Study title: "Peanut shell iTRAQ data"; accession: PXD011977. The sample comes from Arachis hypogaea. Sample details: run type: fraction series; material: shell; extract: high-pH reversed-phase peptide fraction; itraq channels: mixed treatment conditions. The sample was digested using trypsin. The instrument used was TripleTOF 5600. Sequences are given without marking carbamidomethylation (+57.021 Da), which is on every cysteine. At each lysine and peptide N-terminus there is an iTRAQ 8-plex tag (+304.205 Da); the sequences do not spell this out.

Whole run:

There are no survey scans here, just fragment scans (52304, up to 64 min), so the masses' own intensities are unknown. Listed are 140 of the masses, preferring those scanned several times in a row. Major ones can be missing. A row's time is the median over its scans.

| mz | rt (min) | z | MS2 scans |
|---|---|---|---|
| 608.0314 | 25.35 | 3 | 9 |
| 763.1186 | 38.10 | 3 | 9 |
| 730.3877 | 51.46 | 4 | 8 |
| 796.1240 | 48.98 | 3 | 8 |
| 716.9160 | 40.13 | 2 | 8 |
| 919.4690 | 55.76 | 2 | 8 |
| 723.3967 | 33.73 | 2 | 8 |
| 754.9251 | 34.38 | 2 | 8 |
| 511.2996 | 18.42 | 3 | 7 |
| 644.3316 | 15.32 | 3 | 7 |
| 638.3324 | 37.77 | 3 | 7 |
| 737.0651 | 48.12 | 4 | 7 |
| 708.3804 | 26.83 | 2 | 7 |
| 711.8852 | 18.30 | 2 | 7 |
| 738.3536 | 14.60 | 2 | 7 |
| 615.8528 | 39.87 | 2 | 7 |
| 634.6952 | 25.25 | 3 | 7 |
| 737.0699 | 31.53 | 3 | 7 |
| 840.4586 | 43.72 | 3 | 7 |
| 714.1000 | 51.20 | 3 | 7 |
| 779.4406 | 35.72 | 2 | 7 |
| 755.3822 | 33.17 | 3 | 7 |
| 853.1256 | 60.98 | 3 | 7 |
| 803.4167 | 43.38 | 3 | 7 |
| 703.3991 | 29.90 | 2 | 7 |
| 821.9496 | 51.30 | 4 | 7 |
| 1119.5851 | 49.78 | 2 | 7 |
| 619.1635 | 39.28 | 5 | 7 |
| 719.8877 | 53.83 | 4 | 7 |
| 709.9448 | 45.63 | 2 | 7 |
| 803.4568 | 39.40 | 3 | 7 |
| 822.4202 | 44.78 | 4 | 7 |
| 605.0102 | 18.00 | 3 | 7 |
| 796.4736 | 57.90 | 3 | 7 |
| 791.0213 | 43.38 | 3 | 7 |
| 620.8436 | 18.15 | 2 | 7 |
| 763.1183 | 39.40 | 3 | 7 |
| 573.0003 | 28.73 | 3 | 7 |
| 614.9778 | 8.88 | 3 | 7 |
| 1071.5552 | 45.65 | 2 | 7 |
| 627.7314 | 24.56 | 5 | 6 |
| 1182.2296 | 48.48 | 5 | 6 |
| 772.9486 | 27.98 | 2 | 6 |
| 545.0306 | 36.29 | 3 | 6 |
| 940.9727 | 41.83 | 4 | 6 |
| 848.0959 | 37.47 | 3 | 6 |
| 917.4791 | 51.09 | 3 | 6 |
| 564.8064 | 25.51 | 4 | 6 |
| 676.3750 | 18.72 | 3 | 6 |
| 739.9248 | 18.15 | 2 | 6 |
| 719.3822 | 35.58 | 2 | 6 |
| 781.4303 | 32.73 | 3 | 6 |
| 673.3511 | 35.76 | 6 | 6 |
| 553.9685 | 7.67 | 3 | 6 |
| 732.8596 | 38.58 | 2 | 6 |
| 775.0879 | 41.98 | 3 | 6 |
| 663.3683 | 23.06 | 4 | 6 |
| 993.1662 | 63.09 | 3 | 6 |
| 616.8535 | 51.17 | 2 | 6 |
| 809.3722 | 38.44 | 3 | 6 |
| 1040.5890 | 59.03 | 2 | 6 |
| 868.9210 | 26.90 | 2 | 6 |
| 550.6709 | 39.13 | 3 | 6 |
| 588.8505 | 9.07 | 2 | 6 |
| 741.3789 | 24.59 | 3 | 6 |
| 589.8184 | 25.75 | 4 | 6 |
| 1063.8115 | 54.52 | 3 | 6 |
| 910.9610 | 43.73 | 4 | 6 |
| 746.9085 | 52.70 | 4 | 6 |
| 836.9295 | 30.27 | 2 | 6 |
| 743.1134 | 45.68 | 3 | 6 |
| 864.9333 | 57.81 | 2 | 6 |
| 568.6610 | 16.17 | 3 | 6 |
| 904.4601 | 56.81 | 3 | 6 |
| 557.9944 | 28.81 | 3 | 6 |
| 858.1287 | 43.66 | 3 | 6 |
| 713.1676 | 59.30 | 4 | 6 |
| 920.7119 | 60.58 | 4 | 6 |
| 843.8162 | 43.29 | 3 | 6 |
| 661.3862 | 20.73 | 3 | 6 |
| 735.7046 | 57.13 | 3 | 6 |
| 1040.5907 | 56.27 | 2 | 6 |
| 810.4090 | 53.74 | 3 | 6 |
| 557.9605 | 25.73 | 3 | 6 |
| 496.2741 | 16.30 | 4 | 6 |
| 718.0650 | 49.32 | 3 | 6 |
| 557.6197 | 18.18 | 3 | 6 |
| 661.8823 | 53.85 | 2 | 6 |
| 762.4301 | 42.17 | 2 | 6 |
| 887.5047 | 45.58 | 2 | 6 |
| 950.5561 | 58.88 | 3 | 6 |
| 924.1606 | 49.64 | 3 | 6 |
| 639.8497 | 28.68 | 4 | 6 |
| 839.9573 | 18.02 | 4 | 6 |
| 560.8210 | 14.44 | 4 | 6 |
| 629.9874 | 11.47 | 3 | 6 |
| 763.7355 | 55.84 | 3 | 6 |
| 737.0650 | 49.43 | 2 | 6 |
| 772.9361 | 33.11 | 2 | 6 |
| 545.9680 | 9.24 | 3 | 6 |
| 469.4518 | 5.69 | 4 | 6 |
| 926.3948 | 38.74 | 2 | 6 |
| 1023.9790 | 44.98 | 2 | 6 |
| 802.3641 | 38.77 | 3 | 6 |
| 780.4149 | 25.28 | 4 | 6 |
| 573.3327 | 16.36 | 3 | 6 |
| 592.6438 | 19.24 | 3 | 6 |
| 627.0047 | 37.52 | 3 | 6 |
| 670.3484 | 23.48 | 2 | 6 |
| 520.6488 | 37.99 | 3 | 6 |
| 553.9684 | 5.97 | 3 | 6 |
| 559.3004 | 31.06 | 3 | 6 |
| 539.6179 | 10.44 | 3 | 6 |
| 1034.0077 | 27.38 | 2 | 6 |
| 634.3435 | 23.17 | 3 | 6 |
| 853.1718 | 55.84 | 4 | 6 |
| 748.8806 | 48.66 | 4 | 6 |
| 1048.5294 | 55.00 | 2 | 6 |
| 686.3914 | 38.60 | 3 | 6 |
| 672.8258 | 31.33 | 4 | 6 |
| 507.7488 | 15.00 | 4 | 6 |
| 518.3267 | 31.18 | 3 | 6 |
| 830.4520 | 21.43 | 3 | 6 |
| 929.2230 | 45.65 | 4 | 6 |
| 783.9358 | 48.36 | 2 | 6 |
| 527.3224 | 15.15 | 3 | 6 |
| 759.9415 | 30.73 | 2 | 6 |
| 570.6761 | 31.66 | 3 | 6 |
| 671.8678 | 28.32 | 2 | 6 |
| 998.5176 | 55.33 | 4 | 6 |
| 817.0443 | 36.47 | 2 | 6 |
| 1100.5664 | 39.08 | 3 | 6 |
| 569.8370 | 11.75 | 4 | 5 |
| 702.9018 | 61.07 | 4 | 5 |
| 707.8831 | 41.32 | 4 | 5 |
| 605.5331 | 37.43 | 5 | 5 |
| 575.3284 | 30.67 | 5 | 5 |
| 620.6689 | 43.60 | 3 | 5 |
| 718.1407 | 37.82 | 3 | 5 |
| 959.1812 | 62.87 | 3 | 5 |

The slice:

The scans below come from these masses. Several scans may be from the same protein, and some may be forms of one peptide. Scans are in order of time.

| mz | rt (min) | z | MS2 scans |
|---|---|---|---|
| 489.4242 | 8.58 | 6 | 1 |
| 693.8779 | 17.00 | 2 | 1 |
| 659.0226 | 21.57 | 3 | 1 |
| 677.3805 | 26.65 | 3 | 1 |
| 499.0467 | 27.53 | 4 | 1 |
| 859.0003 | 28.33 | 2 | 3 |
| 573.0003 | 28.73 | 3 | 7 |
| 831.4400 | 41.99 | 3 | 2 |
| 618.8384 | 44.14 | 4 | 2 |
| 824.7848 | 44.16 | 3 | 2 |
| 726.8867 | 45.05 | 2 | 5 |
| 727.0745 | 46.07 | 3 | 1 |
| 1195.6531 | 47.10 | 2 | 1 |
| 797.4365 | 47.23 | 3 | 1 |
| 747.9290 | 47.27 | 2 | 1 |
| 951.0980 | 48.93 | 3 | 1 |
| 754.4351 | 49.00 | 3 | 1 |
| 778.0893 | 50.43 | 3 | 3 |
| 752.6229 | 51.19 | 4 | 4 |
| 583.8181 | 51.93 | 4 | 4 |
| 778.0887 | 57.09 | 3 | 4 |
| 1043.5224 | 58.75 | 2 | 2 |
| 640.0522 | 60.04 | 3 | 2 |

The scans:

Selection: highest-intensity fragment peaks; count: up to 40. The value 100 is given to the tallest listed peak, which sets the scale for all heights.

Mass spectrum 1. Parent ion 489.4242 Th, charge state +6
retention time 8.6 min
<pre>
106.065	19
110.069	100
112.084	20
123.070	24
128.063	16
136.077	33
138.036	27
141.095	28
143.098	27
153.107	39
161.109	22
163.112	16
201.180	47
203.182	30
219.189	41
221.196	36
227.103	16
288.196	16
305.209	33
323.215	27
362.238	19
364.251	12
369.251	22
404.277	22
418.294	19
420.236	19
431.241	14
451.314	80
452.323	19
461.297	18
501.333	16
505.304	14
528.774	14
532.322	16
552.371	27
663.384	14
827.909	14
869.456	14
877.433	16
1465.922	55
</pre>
Leading candidate: none found

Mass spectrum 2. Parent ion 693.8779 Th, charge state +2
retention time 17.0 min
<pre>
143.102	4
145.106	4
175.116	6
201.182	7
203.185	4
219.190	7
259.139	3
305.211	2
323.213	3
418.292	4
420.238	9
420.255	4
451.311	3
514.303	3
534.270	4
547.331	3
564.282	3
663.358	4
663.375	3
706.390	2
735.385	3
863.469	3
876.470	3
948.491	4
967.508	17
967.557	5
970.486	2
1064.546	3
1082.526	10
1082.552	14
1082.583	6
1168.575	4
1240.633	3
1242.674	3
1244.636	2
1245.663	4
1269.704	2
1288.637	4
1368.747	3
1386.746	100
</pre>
Leading candidate: DSGVISFTTR (prob. 99%)
Protein: K Homology domain-containing protein (Ahy_B04g073237, A0A444ZQ39)
Fragment annotation:
prec 1386.746
y9 967.508
b1 420.238
y1 175.116
b4 663.358
y2-NH3 259.139
b3 564.282
b6 863.469
y6-H2O 706.390
whole tag 305.211

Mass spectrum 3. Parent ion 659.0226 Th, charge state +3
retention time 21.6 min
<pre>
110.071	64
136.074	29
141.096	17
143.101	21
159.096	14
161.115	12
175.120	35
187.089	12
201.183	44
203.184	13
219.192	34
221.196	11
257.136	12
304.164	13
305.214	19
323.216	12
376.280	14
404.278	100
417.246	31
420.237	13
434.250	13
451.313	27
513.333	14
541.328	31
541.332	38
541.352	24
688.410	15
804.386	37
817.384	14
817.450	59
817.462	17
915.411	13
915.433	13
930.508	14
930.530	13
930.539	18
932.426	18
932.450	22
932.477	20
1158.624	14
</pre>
Leading candidate: VHFELIQSQGDIER (prob. 99%)
Protein: AAA+ ATPase domain-containing protein (Ahy_B05g079341, A0A444Z9K2)
Fragment annotation:
b1 404.278
H immonium 110.071
b4 817.450
b2 541.332
y7 804.386
y1 175.120
y3 417.246
y8 932.450
whole tag 305.214
b5 930.539
b3 688.410
a1 376.280
y10 1158.624
y2 304.164
y8-NH3 915.411

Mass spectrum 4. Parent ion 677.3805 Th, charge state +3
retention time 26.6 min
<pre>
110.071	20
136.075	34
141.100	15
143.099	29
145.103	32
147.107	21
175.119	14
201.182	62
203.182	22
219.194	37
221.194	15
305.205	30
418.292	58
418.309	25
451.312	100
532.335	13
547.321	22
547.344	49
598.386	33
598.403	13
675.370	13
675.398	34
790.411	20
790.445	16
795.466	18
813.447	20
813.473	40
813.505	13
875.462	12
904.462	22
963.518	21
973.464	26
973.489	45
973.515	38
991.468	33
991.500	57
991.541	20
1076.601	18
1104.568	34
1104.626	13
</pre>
Leading candidate: LEQN[Deamidated]GGSIIGGTFK (prob. 98%)
Protein: Protoporphyrinogen oxidase (Ahy_A09g045116, A0A445BLL4)
Fragment annotation:
y1 451.312
b1 418.292
b7 991.500
b2 547.344
b7-H2O 973.489
y5 813.473
b3 675.398
b8 1104.568
y2 598.386
b6 904.462
b4 790.411
y5-H2O 795.466

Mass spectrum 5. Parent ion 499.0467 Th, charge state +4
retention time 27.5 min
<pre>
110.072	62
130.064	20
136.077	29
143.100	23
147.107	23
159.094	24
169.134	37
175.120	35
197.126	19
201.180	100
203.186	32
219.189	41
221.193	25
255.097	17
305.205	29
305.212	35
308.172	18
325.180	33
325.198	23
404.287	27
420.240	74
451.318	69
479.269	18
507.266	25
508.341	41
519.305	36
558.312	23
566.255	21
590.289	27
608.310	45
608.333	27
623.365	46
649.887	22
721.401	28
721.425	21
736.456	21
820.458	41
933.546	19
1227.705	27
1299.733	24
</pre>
Leading candidate: DSTIVLPVQIN[Deamidated]GK (prob. 99%)
Protein: leucine--tRNA ligase (Ahy_B01g056063, A0A445AXX8)
Fragment annotation:
b1 420.240
y1 451.318
y3 623.365
b3 608.310
b5 820.458
y2 508.341
whole tag 305.212
b4 721.401
b2 507.266
y4 736.456
b6 933.546
a2 479.269

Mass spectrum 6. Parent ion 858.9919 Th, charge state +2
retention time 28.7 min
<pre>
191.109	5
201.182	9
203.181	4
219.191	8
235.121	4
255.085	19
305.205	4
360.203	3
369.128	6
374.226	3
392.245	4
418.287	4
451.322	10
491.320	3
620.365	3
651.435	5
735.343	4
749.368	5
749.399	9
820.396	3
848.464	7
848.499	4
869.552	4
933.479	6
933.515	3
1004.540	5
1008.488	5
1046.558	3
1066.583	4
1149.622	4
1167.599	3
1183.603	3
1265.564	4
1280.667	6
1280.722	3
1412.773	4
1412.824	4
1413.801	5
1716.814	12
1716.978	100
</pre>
Leading candidate: SVEEVFATVK (prob. 90%)
Protein: UMP-CMP kinase (Ahy_A02g010016, A0A445EIY6)
Fragment annotation:
y1 451.322
b4 749.399
b5 848.464
y3 651.435
b1 392.245
b7 1066.583
y5 869.552
b8-H2O 1149.622
b3 620.365
b8 1167.599
b2 491.320

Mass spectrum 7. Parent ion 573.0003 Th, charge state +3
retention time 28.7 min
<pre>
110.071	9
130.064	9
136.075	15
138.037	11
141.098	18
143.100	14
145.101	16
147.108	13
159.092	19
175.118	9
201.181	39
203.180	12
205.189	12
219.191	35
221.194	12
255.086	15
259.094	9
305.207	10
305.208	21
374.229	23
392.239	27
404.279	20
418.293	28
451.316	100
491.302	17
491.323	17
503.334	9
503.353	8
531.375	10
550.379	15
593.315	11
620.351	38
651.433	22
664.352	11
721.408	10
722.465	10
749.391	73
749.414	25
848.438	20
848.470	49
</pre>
Same neutral mass as scan 6, in a different charge state and at about the same time. The peaks in common include scan 6's b1, b3, b4, b5, y1 and y3.
Leading candidate: SVEEVFATVK (prob. 99%)
Protein: UMP-CMP kinase (Ahy_A02g010016, A0A445EIY6)
Fragment annotation:
y1 451.316
b4 749.391
b5 848.470
b3 620.351
b1 392.239
y3 651.433
whole tag 305.208
b2 491.302
y2 550.379
y4 722.465

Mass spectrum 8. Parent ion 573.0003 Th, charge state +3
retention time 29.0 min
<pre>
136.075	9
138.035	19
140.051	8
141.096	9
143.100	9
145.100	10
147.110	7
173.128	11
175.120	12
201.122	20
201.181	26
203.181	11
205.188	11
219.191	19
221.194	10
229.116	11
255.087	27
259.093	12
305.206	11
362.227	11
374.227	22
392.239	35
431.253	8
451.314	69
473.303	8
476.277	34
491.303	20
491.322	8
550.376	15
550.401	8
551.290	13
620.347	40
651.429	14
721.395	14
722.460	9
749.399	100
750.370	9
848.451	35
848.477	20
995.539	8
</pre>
Same precursor as scan 7 and at about the same time. The peaks in common include scan 7's b1, b3, b4, b5, y1, y2, y3 and y4.
Leading candidate: SVEEVFATVK (prob. 99%)
Protein: UMP-CMP kinase (Ahy_A02g010016, A0A445EIY6)
Fragment annotation:
b4 749.399
y1 451.314
b3 620.347
b1 392.239
int TV 201.122
b5 848.477
y2 550.376
y3 651.429
a4 721.395
int VE 229.116
int TV-CO 173.128
y4 722.460
b6 995.539
b2 491.322
b2-H2O 473.303

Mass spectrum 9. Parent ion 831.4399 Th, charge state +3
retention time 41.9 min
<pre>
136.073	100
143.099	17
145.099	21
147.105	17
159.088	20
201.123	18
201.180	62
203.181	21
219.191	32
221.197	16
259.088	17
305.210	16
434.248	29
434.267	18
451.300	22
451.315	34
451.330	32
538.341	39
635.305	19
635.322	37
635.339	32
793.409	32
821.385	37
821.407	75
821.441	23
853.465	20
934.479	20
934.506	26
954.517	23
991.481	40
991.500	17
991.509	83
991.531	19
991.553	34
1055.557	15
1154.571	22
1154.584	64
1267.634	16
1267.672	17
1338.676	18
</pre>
Leading candidate: ESNWIGYIAVTTDEASK (prob. 99%)
Protein: Phospholipase A1 (Ahy_A09g043092, A0A445BHJ1)
Fragment annotation:
Y immonium 136.073
b6 991.509
b4 821.407
b7 1154.584
y2 538.341
b3 635.322
y1 451.315
a4 793.409
b1 434.248
b5 934.506
y6 954.517
y5 853.465
b9 1338.676
int VT 201.123
b8 1267.672
whole tag 305.210
y7 1055.557

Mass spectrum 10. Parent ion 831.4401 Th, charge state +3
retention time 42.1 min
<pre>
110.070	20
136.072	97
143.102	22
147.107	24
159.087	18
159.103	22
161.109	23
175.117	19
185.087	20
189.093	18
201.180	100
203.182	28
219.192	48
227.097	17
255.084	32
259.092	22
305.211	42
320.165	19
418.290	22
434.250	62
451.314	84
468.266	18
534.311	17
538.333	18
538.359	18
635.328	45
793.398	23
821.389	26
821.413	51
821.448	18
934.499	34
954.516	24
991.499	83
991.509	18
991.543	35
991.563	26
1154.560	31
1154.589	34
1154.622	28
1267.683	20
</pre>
Same precursor as scan 9 and at about the same time. Shared peaks include that scan's b3, b4, b5, b6, b7, b8, y1 and y6.
Leading candidate: ESNWIGYIAVTTDEASK (prob. 99%)
Protein: Phospholipase A1 (Ahy_A09g043092, A0A445BHJ1)
Fragment annotation:
y1 451.314
b1 434.250
b4 821.413
b3 635.328
b7 1154.589
b5 934.499
y8 1154.622
y6 954.516
b8 1267.683
y2 538.359
b6 991.509

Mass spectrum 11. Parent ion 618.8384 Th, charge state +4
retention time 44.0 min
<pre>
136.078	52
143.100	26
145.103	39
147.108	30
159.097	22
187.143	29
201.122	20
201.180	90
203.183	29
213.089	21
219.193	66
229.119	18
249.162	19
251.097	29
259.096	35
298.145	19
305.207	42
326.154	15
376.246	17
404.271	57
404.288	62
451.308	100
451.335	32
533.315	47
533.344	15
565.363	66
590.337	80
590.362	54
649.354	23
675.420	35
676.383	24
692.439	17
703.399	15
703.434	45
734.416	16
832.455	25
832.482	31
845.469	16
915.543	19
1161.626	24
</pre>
Leading candidate: VEGLETLDYLDNLQNK (prob. 90%)
Protein: glucose-6-phosphate 1-epimerase (Ahy_B04g070652, A0A444ZI52)
Fragment annotation:
b3 590.337
y2 565.363
b1 404.288
Y immonium 136.078
b2 533.315
b4 703.434
b5 832.482
b8 1161.626
y3-NH3 676.383

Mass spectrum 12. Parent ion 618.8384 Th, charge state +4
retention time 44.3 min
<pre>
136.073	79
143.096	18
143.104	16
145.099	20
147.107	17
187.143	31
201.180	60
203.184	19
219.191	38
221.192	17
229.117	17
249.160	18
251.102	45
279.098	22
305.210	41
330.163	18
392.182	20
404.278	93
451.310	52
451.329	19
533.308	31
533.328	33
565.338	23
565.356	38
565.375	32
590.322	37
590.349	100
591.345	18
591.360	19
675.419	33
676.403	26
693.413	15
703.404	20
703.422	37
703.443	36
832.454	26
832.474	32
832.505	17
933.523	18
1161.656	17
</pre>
The same precursor as scan 11 and at about the same time. Shared peaks include that scan's b1, b2, b3, b4, b5 and y2.
Leading candidate: VEGLETLDYLDNLQNK (prob. 99%)
Protein: glucose-6-phosphate 1-epimerase (Ahy_B04g070652, A0A444ZI52)
Fragment annotation:
b3 590.349
b1 404.278
Y immonium 136.073
y1 451.310
int DY-CO 251.102
whole tag 305.210
y2 565.356
b4 703.422
b2 533.328
b5 832.474
y3-NH3 676.403
int DY 279.098
int LDY 392.182
b6 933.523
int TLD 330.163
int LD 229.117
y3 693.413

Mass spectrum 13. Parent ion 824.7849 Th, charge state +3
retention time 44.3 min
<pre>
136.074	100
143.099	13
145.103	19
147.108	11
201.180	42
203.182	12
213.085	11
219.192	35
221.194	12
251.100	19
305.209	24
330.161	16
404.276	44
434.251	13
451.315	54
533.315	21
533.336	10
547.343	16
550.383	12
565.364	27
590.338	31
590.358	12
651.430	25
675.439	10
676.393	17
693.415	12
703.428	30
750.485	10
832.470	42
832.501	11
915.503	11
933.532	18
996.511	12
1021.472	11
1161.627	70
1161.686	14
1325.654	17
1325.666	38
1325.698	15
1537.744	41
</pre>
Same neutral mass as scan 11, at another charge and at about the same time. Recurring here: scan 11's b2, b3, b4, b5, b8 and y2.
Leading candidate: VEGLETLDYLDNLQNK (prob. 99%)
Protein: glucose-6-phosphate 1-epimerase (Ahy_B04g070652, A0A444ZI52)
Fragment annotation:
Y immonium 136.074
b8 1161.627
y1 451.315
b1 404.276
b5 832.470
b3 590.338
b4 703.428
y2 565.364
whole tag 305.209
b2 533.315
b6 933.532
y3-NH3 676.393
y3 693.415
b6-H2O 915.503

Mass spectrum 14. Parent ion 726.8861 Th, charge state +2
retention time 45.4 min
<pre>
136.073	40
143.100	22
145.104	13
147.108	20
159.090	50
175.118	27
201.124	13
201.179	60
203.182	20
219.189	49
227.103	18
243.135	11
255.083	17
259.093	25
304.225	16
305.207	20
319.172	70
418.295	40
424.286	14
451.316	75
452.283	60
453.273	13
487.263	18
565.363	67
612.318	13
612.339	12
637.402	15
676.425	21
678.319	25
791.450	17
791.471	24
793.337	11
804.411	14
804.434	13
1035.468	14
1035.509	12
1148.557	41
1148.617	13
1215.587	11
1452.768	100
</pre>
Leading candidate: LLEDIMDGSR (prob. 99%)
Protein: RNA helicase (Ahy_A08g038947, A0A445BUS5)
Fragment annotation:
prec 1452.768
y3 319.172
b1 418.295
y1 175.118
y6 678.319
y9 1035.468
y7 793.337

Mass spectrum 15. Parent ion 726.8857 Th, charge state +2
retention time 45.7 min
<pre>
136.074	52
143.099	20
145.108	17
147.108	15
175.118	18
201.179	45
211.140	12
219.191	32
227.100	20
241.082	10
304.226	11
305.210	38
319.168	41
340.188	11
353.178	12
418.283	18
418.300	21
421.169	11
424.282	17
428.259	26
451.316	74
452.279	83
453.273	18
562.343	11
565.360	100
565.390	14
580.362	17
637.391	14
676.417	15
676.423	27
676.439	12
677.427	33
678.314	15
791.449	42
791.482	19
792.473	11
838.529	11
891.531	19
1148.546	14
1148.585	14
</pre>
The same precursor as scan 14 and at about the same time. The peaks in common include that scan's b1, y1, y3 and y6.
Leading candidate: LLEDIMDGSR (prob. 90%)
Protein: RNA helicase (Ahy_A08g038947, A0A445BUS5)
Fragment annotation:
y3 319.168
b1 418.300
y1 175.118
y6 678.314

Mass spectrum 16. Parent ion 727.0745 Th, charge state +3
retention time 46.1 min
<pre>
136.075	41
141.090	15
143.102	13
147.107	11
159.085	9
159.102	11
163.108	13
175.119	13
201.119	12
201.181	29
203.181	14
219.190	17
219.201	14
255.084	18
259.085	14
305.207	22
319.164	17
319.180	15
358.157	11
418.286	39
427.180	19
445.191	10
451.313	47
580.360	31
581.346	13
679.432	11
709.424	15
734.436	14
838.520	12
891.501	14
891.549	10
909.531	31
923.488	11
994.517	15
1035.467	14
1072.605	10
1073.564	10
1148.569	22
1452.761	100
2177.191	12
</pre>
Leading candidate: LYQLSYIAEDVEK (prob. 95%)
Protein: Symplekin (Ahy_A08g038633, A0A445BTX5)
Fragment annotation:
y10-H2O 1452.761
y1 451.313
Y immonium 136.075
y2 580.360
b5 909.531
b3 709.424
y6 994.517
y3 679.432
y5 923.488
b6 1072.605

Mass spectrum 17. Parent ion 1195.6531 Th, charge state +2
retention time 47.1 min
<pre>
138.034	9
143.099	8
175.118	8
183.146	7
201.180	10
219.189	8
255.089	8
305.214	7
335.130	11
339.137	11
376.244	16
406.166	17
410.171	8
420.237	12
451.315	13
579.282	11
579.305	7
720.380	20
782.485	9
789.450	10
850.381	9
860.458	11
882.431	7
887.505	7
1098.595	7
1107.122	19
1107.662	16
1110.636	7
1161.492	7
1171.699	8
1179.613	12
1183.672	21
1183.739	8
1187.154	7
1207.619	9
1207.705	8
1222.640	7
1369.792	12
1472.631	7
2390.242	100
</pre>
Leading candidate: ATQDLSTWPLIAPLPSYGR (prob. 90%)
Protein: Pectate lyase superfamily protein domain-containing protein (Ahy_B07g088500, A0A444YEN3)
Fragment annotation:
y11 1183.672
b4 720.380
b1 376.244
y5 579.282
y8 860.458
b8 1207.619
y1 175.118
prec-NH3++ 1187.154

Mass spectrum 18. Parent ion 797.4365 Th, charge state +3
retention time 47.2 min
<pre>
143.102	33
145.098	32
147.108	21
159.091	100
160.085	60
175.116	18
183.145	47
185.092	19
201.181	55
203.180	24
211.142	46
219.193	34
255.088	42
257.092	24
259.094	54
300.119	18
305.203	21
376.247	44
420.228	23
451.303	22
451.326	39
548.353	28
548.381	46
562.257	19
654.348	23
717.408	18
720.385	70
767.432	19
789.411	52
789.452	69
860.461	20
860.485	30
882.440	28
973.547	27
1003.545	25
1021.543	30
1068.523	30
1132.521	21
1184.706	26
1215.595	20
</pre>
Same neutral mass as scan 17, at another charge and at about the same time. Recurring here: scan 17's b1, b4, y1 and y8.
Leading candidate: ATQDLSTWPLIAPLPSYGR (prob. 90%)
Protein: Pectate lyase superfamily protein domain-containing protein (Ahy_B07g088500, A0A444YEN3)
Fragment annotation:
W immonium 159.091
b4 720.385
y7 789.411
b1 376.247
b7 1021.543
y9 973.547
b7-H2O 1003.545
y8 860.461
y5-NH3 562.257
y1 175.116

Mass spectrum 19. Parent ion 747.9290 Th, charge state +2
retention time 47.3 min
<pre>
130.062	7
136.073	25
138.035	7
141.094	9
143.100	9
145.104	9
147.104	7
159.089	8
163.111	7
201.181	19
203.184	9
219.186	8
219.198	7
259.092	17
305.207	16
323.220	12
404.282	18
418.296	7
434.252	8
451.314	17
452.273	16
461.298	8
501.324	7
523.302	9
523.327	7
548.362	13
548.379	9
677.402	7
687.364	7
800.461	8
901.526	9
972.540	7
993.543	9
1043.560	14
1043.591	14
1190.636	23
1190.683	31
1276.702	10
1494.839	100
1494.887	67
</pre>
Leading candidate: FAATLGELVGGR (prob. 80%)
Protein: Acyl-coenzyme A oxidase (Ahy_A03g011890, A0A445DS12), if the peptide is right
Fragment annotation:
b1 452.273
y11 1043.591
y9 901.526
y8 800.461
y10 972.540
b2 523.327
b4-H2O 677.402
y5 501.324

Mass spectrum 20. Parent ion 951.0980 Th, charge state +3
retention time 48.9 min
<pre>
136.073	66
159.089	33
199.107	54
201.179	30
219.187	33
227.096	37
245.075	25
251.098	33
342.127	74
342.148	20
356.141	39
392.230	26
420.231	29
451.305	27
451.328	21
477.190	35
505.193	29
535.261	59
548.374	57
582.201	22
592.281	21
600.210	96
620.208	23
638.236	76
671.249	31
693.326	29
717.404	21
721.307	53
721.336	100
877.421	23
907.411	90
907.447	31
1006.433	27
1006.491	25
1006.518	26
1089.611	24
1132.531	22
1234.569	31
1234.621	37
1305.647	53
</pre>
Leading candidate: DDGEWVLDAPEEEDIPVPEDYD (prob. 90%)
Protein: Phospholipase A1 (Ahy_A09g043092, A0A445BHJ1)
Fragment annotation:
b4 721.336
b5 907.411
y5 638.236
Y immonium 136.073
b2 535.261
b9 1305.647
W immonium 159.089
b8 1234.569
int PEDY 505.193
b6 1006.491
y5-H2O 620.208
b3 592.281

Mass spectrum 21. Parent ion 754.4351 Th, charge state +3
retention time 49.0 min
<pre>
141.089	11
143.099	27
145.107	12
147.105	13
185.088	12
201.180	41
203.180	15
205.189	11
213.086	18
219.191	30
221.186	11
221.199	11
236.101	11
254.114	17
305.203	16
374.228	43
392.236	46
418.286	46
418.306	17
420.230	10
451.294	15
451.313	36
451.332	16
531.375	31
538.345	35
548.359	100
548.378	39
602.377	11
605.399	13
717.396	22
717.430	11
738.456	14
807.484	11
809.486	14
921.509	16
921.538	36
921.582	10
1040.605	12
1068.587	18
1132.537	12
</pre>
Leading candidate: LIFENFPSSIASLSK (prob. 99%)
Protein: Plastid lipid-associated protein/fibrillin conserved domain-containing protein (Ahy_A09g045640, A0A445BMV2)
Fragment annotation:
y1 451.313
y2 538.345
b2 531.375
b6 1068.587
y4 738.456
b4 807.484

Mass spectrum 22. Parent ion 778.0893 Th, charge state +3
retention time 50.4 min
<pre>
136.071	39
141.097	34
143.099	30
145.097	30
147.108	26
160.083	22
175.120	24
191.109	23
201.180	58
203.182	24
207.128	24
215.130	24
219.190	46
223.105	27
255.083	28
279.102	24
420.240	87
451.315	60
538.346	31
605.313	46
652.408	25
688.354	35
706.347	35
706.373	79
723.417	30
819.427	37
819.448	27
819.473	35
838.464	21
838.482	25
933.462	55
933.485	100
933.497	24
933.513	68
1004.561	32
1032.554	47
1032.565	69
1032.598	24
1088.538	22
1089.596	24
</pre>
Leading candidate: LCGALAAAGM[Oxidation]IASWTSK (prob. 90%)
Protein: Phthiocerol/phthiodiolone dimycocerosyl transferase C-terminal domain-containing protein (Ahy_A02g005635, A0A445E7G4)
Fragment annotation:
b4 706.373
b8 1032.565
y1 451.315
b5 819.473
y2 538.346
b9 1089.596

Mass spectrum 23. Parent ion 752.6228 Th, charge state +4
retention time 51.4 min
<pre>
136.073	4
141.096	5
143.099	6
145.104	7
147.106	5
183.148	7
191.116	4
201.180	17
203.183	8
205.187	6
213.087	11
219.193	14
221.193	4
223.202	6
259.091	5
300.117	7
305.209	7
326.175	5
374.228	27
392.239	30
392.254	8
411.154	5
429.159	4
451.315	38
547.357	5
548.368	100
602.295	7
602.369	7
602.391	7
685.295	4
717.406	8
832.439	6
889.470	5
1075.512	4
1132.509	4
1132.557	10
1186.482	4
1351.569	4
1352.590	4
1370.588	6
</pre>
Leading candidate: none found

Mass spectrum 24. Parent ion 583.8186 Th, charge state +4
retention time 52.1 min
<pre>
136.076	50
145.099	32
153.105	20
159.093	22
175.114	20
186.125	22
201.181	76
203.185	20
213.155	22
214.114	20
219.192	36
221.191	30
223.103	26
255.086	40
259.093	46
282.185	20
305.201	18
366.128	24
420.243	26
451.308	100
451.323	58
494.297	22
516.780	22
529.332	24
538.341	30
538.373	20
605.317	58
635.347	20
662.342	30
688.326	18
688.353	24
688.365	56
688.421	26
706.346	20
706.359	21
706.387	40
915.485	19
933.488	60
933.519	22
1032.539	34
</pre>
Same neutral mass as scan 22, in a different charge state, but 2 min later. Recurring here: scan 22's b4, y1 and y2.
Leading candidate: LCGALAAAGM[Oxidation]IASWTSK (prob. 90%)
Protein: Phthiocerol/phthiodiolone dimycocerosyl transferase C-terminal domain-containing protein (Ahy_A02g005635, A0A445E7G4)
Fragment annotation:
y1 451.323
b4-H2O 688.365
b4 706.387
y2 538.341
W immonium 159.093
b3 635.347

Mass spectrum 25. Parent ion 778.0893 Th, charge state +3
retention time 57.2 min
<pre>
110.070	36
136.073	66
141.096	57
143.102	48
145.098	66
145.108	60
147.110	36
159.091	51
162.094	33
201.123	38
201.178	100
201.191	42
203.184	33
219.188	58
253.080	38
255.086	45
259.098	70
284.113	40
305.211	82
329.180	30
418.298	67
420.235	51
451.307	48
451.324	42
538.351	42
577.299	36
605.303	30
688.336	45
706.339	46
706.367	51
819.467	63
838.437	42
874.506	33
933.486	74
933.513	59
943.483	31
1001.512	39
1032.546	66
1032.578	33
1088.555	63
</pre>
Same precursor as scan 22, but 7 min later. The peaks in common include that scan's b5, b8, y1 and y2.
Leading candidate: LCGALAAAGM[Oxidation]IASWTSK (prob. 90%)
Protein: Phthiocerol/phthiodiolone dimycocerosyl transferase C-terminal domain-containing protein (Ahy_A02g005635, A0A445E7G4)
Fragment annotation:
whole tag 305.211
b1 418.298
b5 819.467
W immonium 159.091
y1 451.324
y2 538.351
b8 1032.578

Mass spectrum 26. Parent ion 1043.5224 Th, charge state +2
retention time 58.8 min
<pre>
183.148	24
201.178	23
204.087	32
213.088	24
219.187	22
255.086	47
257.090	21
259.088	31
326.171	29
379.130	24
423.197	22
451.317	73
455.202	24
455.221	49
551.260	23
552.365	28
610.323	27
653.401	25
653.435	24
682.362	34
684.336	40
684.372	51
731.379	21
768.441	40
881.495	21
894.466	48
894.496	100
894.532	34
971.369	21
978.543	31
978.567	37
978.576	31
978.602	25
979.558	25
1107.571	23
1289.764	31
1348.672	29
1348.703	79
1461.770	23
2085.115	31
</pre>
Leading candidate: SYEPLPDLEIFVNMD (prob. 90%)
Protein: Trafficking protein particle complex subunit (Ahy_A03g011599, A0A445DR71)
Fragment annotation:
b5 894.496
b9 1348.703
y3 379.130
b10 1461.770

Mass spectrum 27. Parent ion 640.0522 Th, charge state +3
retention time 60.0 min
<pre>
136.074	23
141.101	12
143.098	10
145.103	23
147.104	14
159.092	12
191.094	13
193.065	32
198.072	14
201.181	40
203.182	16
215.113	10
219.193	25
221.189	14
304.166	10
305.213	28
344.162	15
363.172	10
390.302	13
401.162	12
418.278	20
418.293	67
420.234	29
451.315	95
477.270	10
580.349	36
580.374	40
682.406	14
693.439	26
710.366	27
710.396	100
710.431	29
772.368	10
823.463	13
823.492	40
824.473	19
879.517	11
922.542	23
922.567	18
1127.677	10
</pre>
Leading candidate: LYEIVFGVLEK (prob. 99%)
Protein: SH3 domain-containing protein (Ahy_B03g064569, A0A444ZZW2)
Fragment annotation:
b3 710.396
y1 451.315
b1 418.293
y3 693.439
Y immonium 136.074
b5 922.542
a3 682.406
a1 390.302
int VFG 304.166

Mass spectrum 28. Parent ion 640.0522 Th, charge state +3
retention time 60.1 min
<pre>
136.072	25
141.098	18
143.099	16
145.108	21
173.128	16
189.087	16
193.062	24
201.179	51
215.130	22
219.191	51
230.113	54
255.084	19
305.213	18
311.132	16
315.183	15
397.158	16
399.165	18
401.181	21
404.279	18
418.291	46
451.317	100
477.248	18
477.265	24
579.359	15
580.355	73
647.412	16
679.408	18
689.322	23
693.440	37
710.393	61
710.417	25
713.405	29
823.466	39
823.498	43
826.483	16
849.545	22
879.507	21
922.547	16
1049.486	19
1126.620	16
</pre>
The same precursor as scan 27 and at about the same time. The peaks in common include that scan's b1, b3, b5, y1 and y3.
Leading candidate: LYEIVFGVLEK (prob. 99%)
Protein: SH3 domain-containing protein (Ahy_B03g064569, A0A444ZZW2)
Fragment annotation:
y1 451.317
y2 580.355
b3 710.393
b1 418.291
b4 823.498
y3 693.440
Y immonium 136.072
y5 849.545
whole tag 305.213
b5 922.547
b7 1126.620

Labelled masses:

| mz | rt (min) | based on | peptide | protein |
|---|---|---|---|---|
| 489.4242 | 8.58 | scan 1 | unknown | - |
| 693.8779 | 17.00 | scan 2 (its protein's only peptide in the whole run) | DSGVISFTTR | K Homology domain-containing protein (A0A444ZQ39) (rests on one peptide) |
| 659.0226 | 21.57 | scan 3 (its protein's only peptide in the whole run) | VHFELIQSQGDIER | AAA+ ATPase domain-containing protein (A0A444Z9K2) (rests on one peptide) |
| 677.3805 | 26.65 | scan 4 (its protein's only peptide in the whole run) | LEQN[Deamidated]GGSIIGGTFK | Protoporphyrinogen oxidase (A0A445BLL4) (rests on one peptide) |
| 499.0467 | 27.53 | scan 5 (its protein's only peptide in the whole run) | DSTIVLPVQIN[Deamidated]GK | leucine--tRNA ligase (A0A445AXX8) (rests on one peptide) |
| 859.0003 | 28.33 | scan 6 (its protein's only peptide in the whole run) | SVEEVFATVK | UMP-CMP kinase (A0A445EIY6) (rests on one peptide) |
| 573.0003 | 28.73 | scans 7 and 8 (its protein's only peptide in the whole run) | SVEEVFATVK | UMP-CMP kinase (A0A445EIY6) (rests on one peptide) |
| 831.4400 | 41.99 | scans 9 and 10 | ESNWIGYIAVTTDEASK | Phospholipase A1 (A0A445BHJ1) |
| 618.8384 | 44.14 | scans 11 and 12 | VEGLETLDYLDNLQNK | glucose-6-phosphate 1-epimerase (A0A444ZI52) |
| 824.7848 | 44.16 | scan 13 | VEGLETLDYLDNLQNK | glucose-6-phosphate 1-epimerase (A0A444ZI52) |
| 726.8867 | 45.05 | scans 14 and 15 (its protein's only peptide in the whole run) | LLEDIMDGSR | RNA helicase (A0A445BUS5) (rests on one peptide) |
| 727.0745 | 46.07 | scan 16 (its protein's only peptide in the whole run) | LYQLSYIAEDVEK | Symplekin (A0A445BTX5) (rests on one peptide) |
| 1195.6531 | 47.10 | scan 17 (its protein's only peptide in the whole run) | ATQDLSTWPLIAPLPSYGR | Pectate lyase superfamily protein domain-containing protein (A0A444YEN3) (rests on one peptide) |
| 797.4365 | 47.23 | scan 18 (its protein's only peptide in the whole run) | ATQDLSTWPLIAPLPSYGR | Pectate lyase superfamily protein domain-containing protein (A0A444YEN3) (rests on one peptide) |
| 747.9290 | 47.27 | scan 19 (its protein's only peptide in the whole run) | FAATLGELVGGR (uncertain) | Acyl-coenzyme A oxidase (A0A445DS12), if the peptide is right (rests on one peptide) |
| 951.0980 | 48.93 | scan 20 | DDGEWVLDAPEEEDIPVPEDYD | Phospholipase A1 (A0A445BHJ1) |
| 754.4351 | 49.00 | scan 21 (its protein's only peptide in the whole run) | LIFENFPSSIASLSK | Plastid lipid-associated protein/fibrillin conserved domain-containing protein (A0A445BMV2) (rests on one peptide) |
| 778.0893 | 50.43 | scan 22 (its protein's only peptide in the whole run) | LCGALAAAGM[Oxidation]IASWTSK | Phthiocerol/phthiodiolone dimycocerosyl transferase C-terminal domain-containing protein (A0A445E7G4) (rests on one peptide) |
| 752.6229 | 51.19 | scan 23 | unknown | - |
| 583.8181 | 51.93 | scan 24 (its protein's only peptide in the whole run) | LCGALAAAGM[Oxidation]IASWTSK | Phthiocerol/phthiodiolone dimycocerosyl transferase C-terminal domain-containing protein (A0A445E7G4) (rests on one peptide) |
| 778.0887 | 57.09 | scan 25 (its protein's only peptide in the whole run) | LCGALAAAGM[Oxidation]IASWTSK | Phthiocerol/phthiodiolone dimycocerosyl transferase C-terminal domain-containing protein (A0A445E7G4) (rests on one peptide) |
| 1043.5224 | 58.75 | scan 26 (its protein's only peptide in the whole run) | SYEPLPDLEIFVNMD | Trafficking protein particle complex subunit (A0A445DR71) (rests on one peptide) |
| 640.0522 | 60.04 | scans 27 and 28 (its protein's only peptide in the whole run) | LYEIVFGVLEK | SH3 domain-containing protein (A0A444ZZW2) (rests on one peptide) |

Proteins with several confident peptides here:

- Scans 9, 10 and 20: 2 peptides of Phospholipase A1 (Ahy_A09g043092, A0A445BHJ1). These scans cover residues 110-126 and 397-418 of its 418 residues.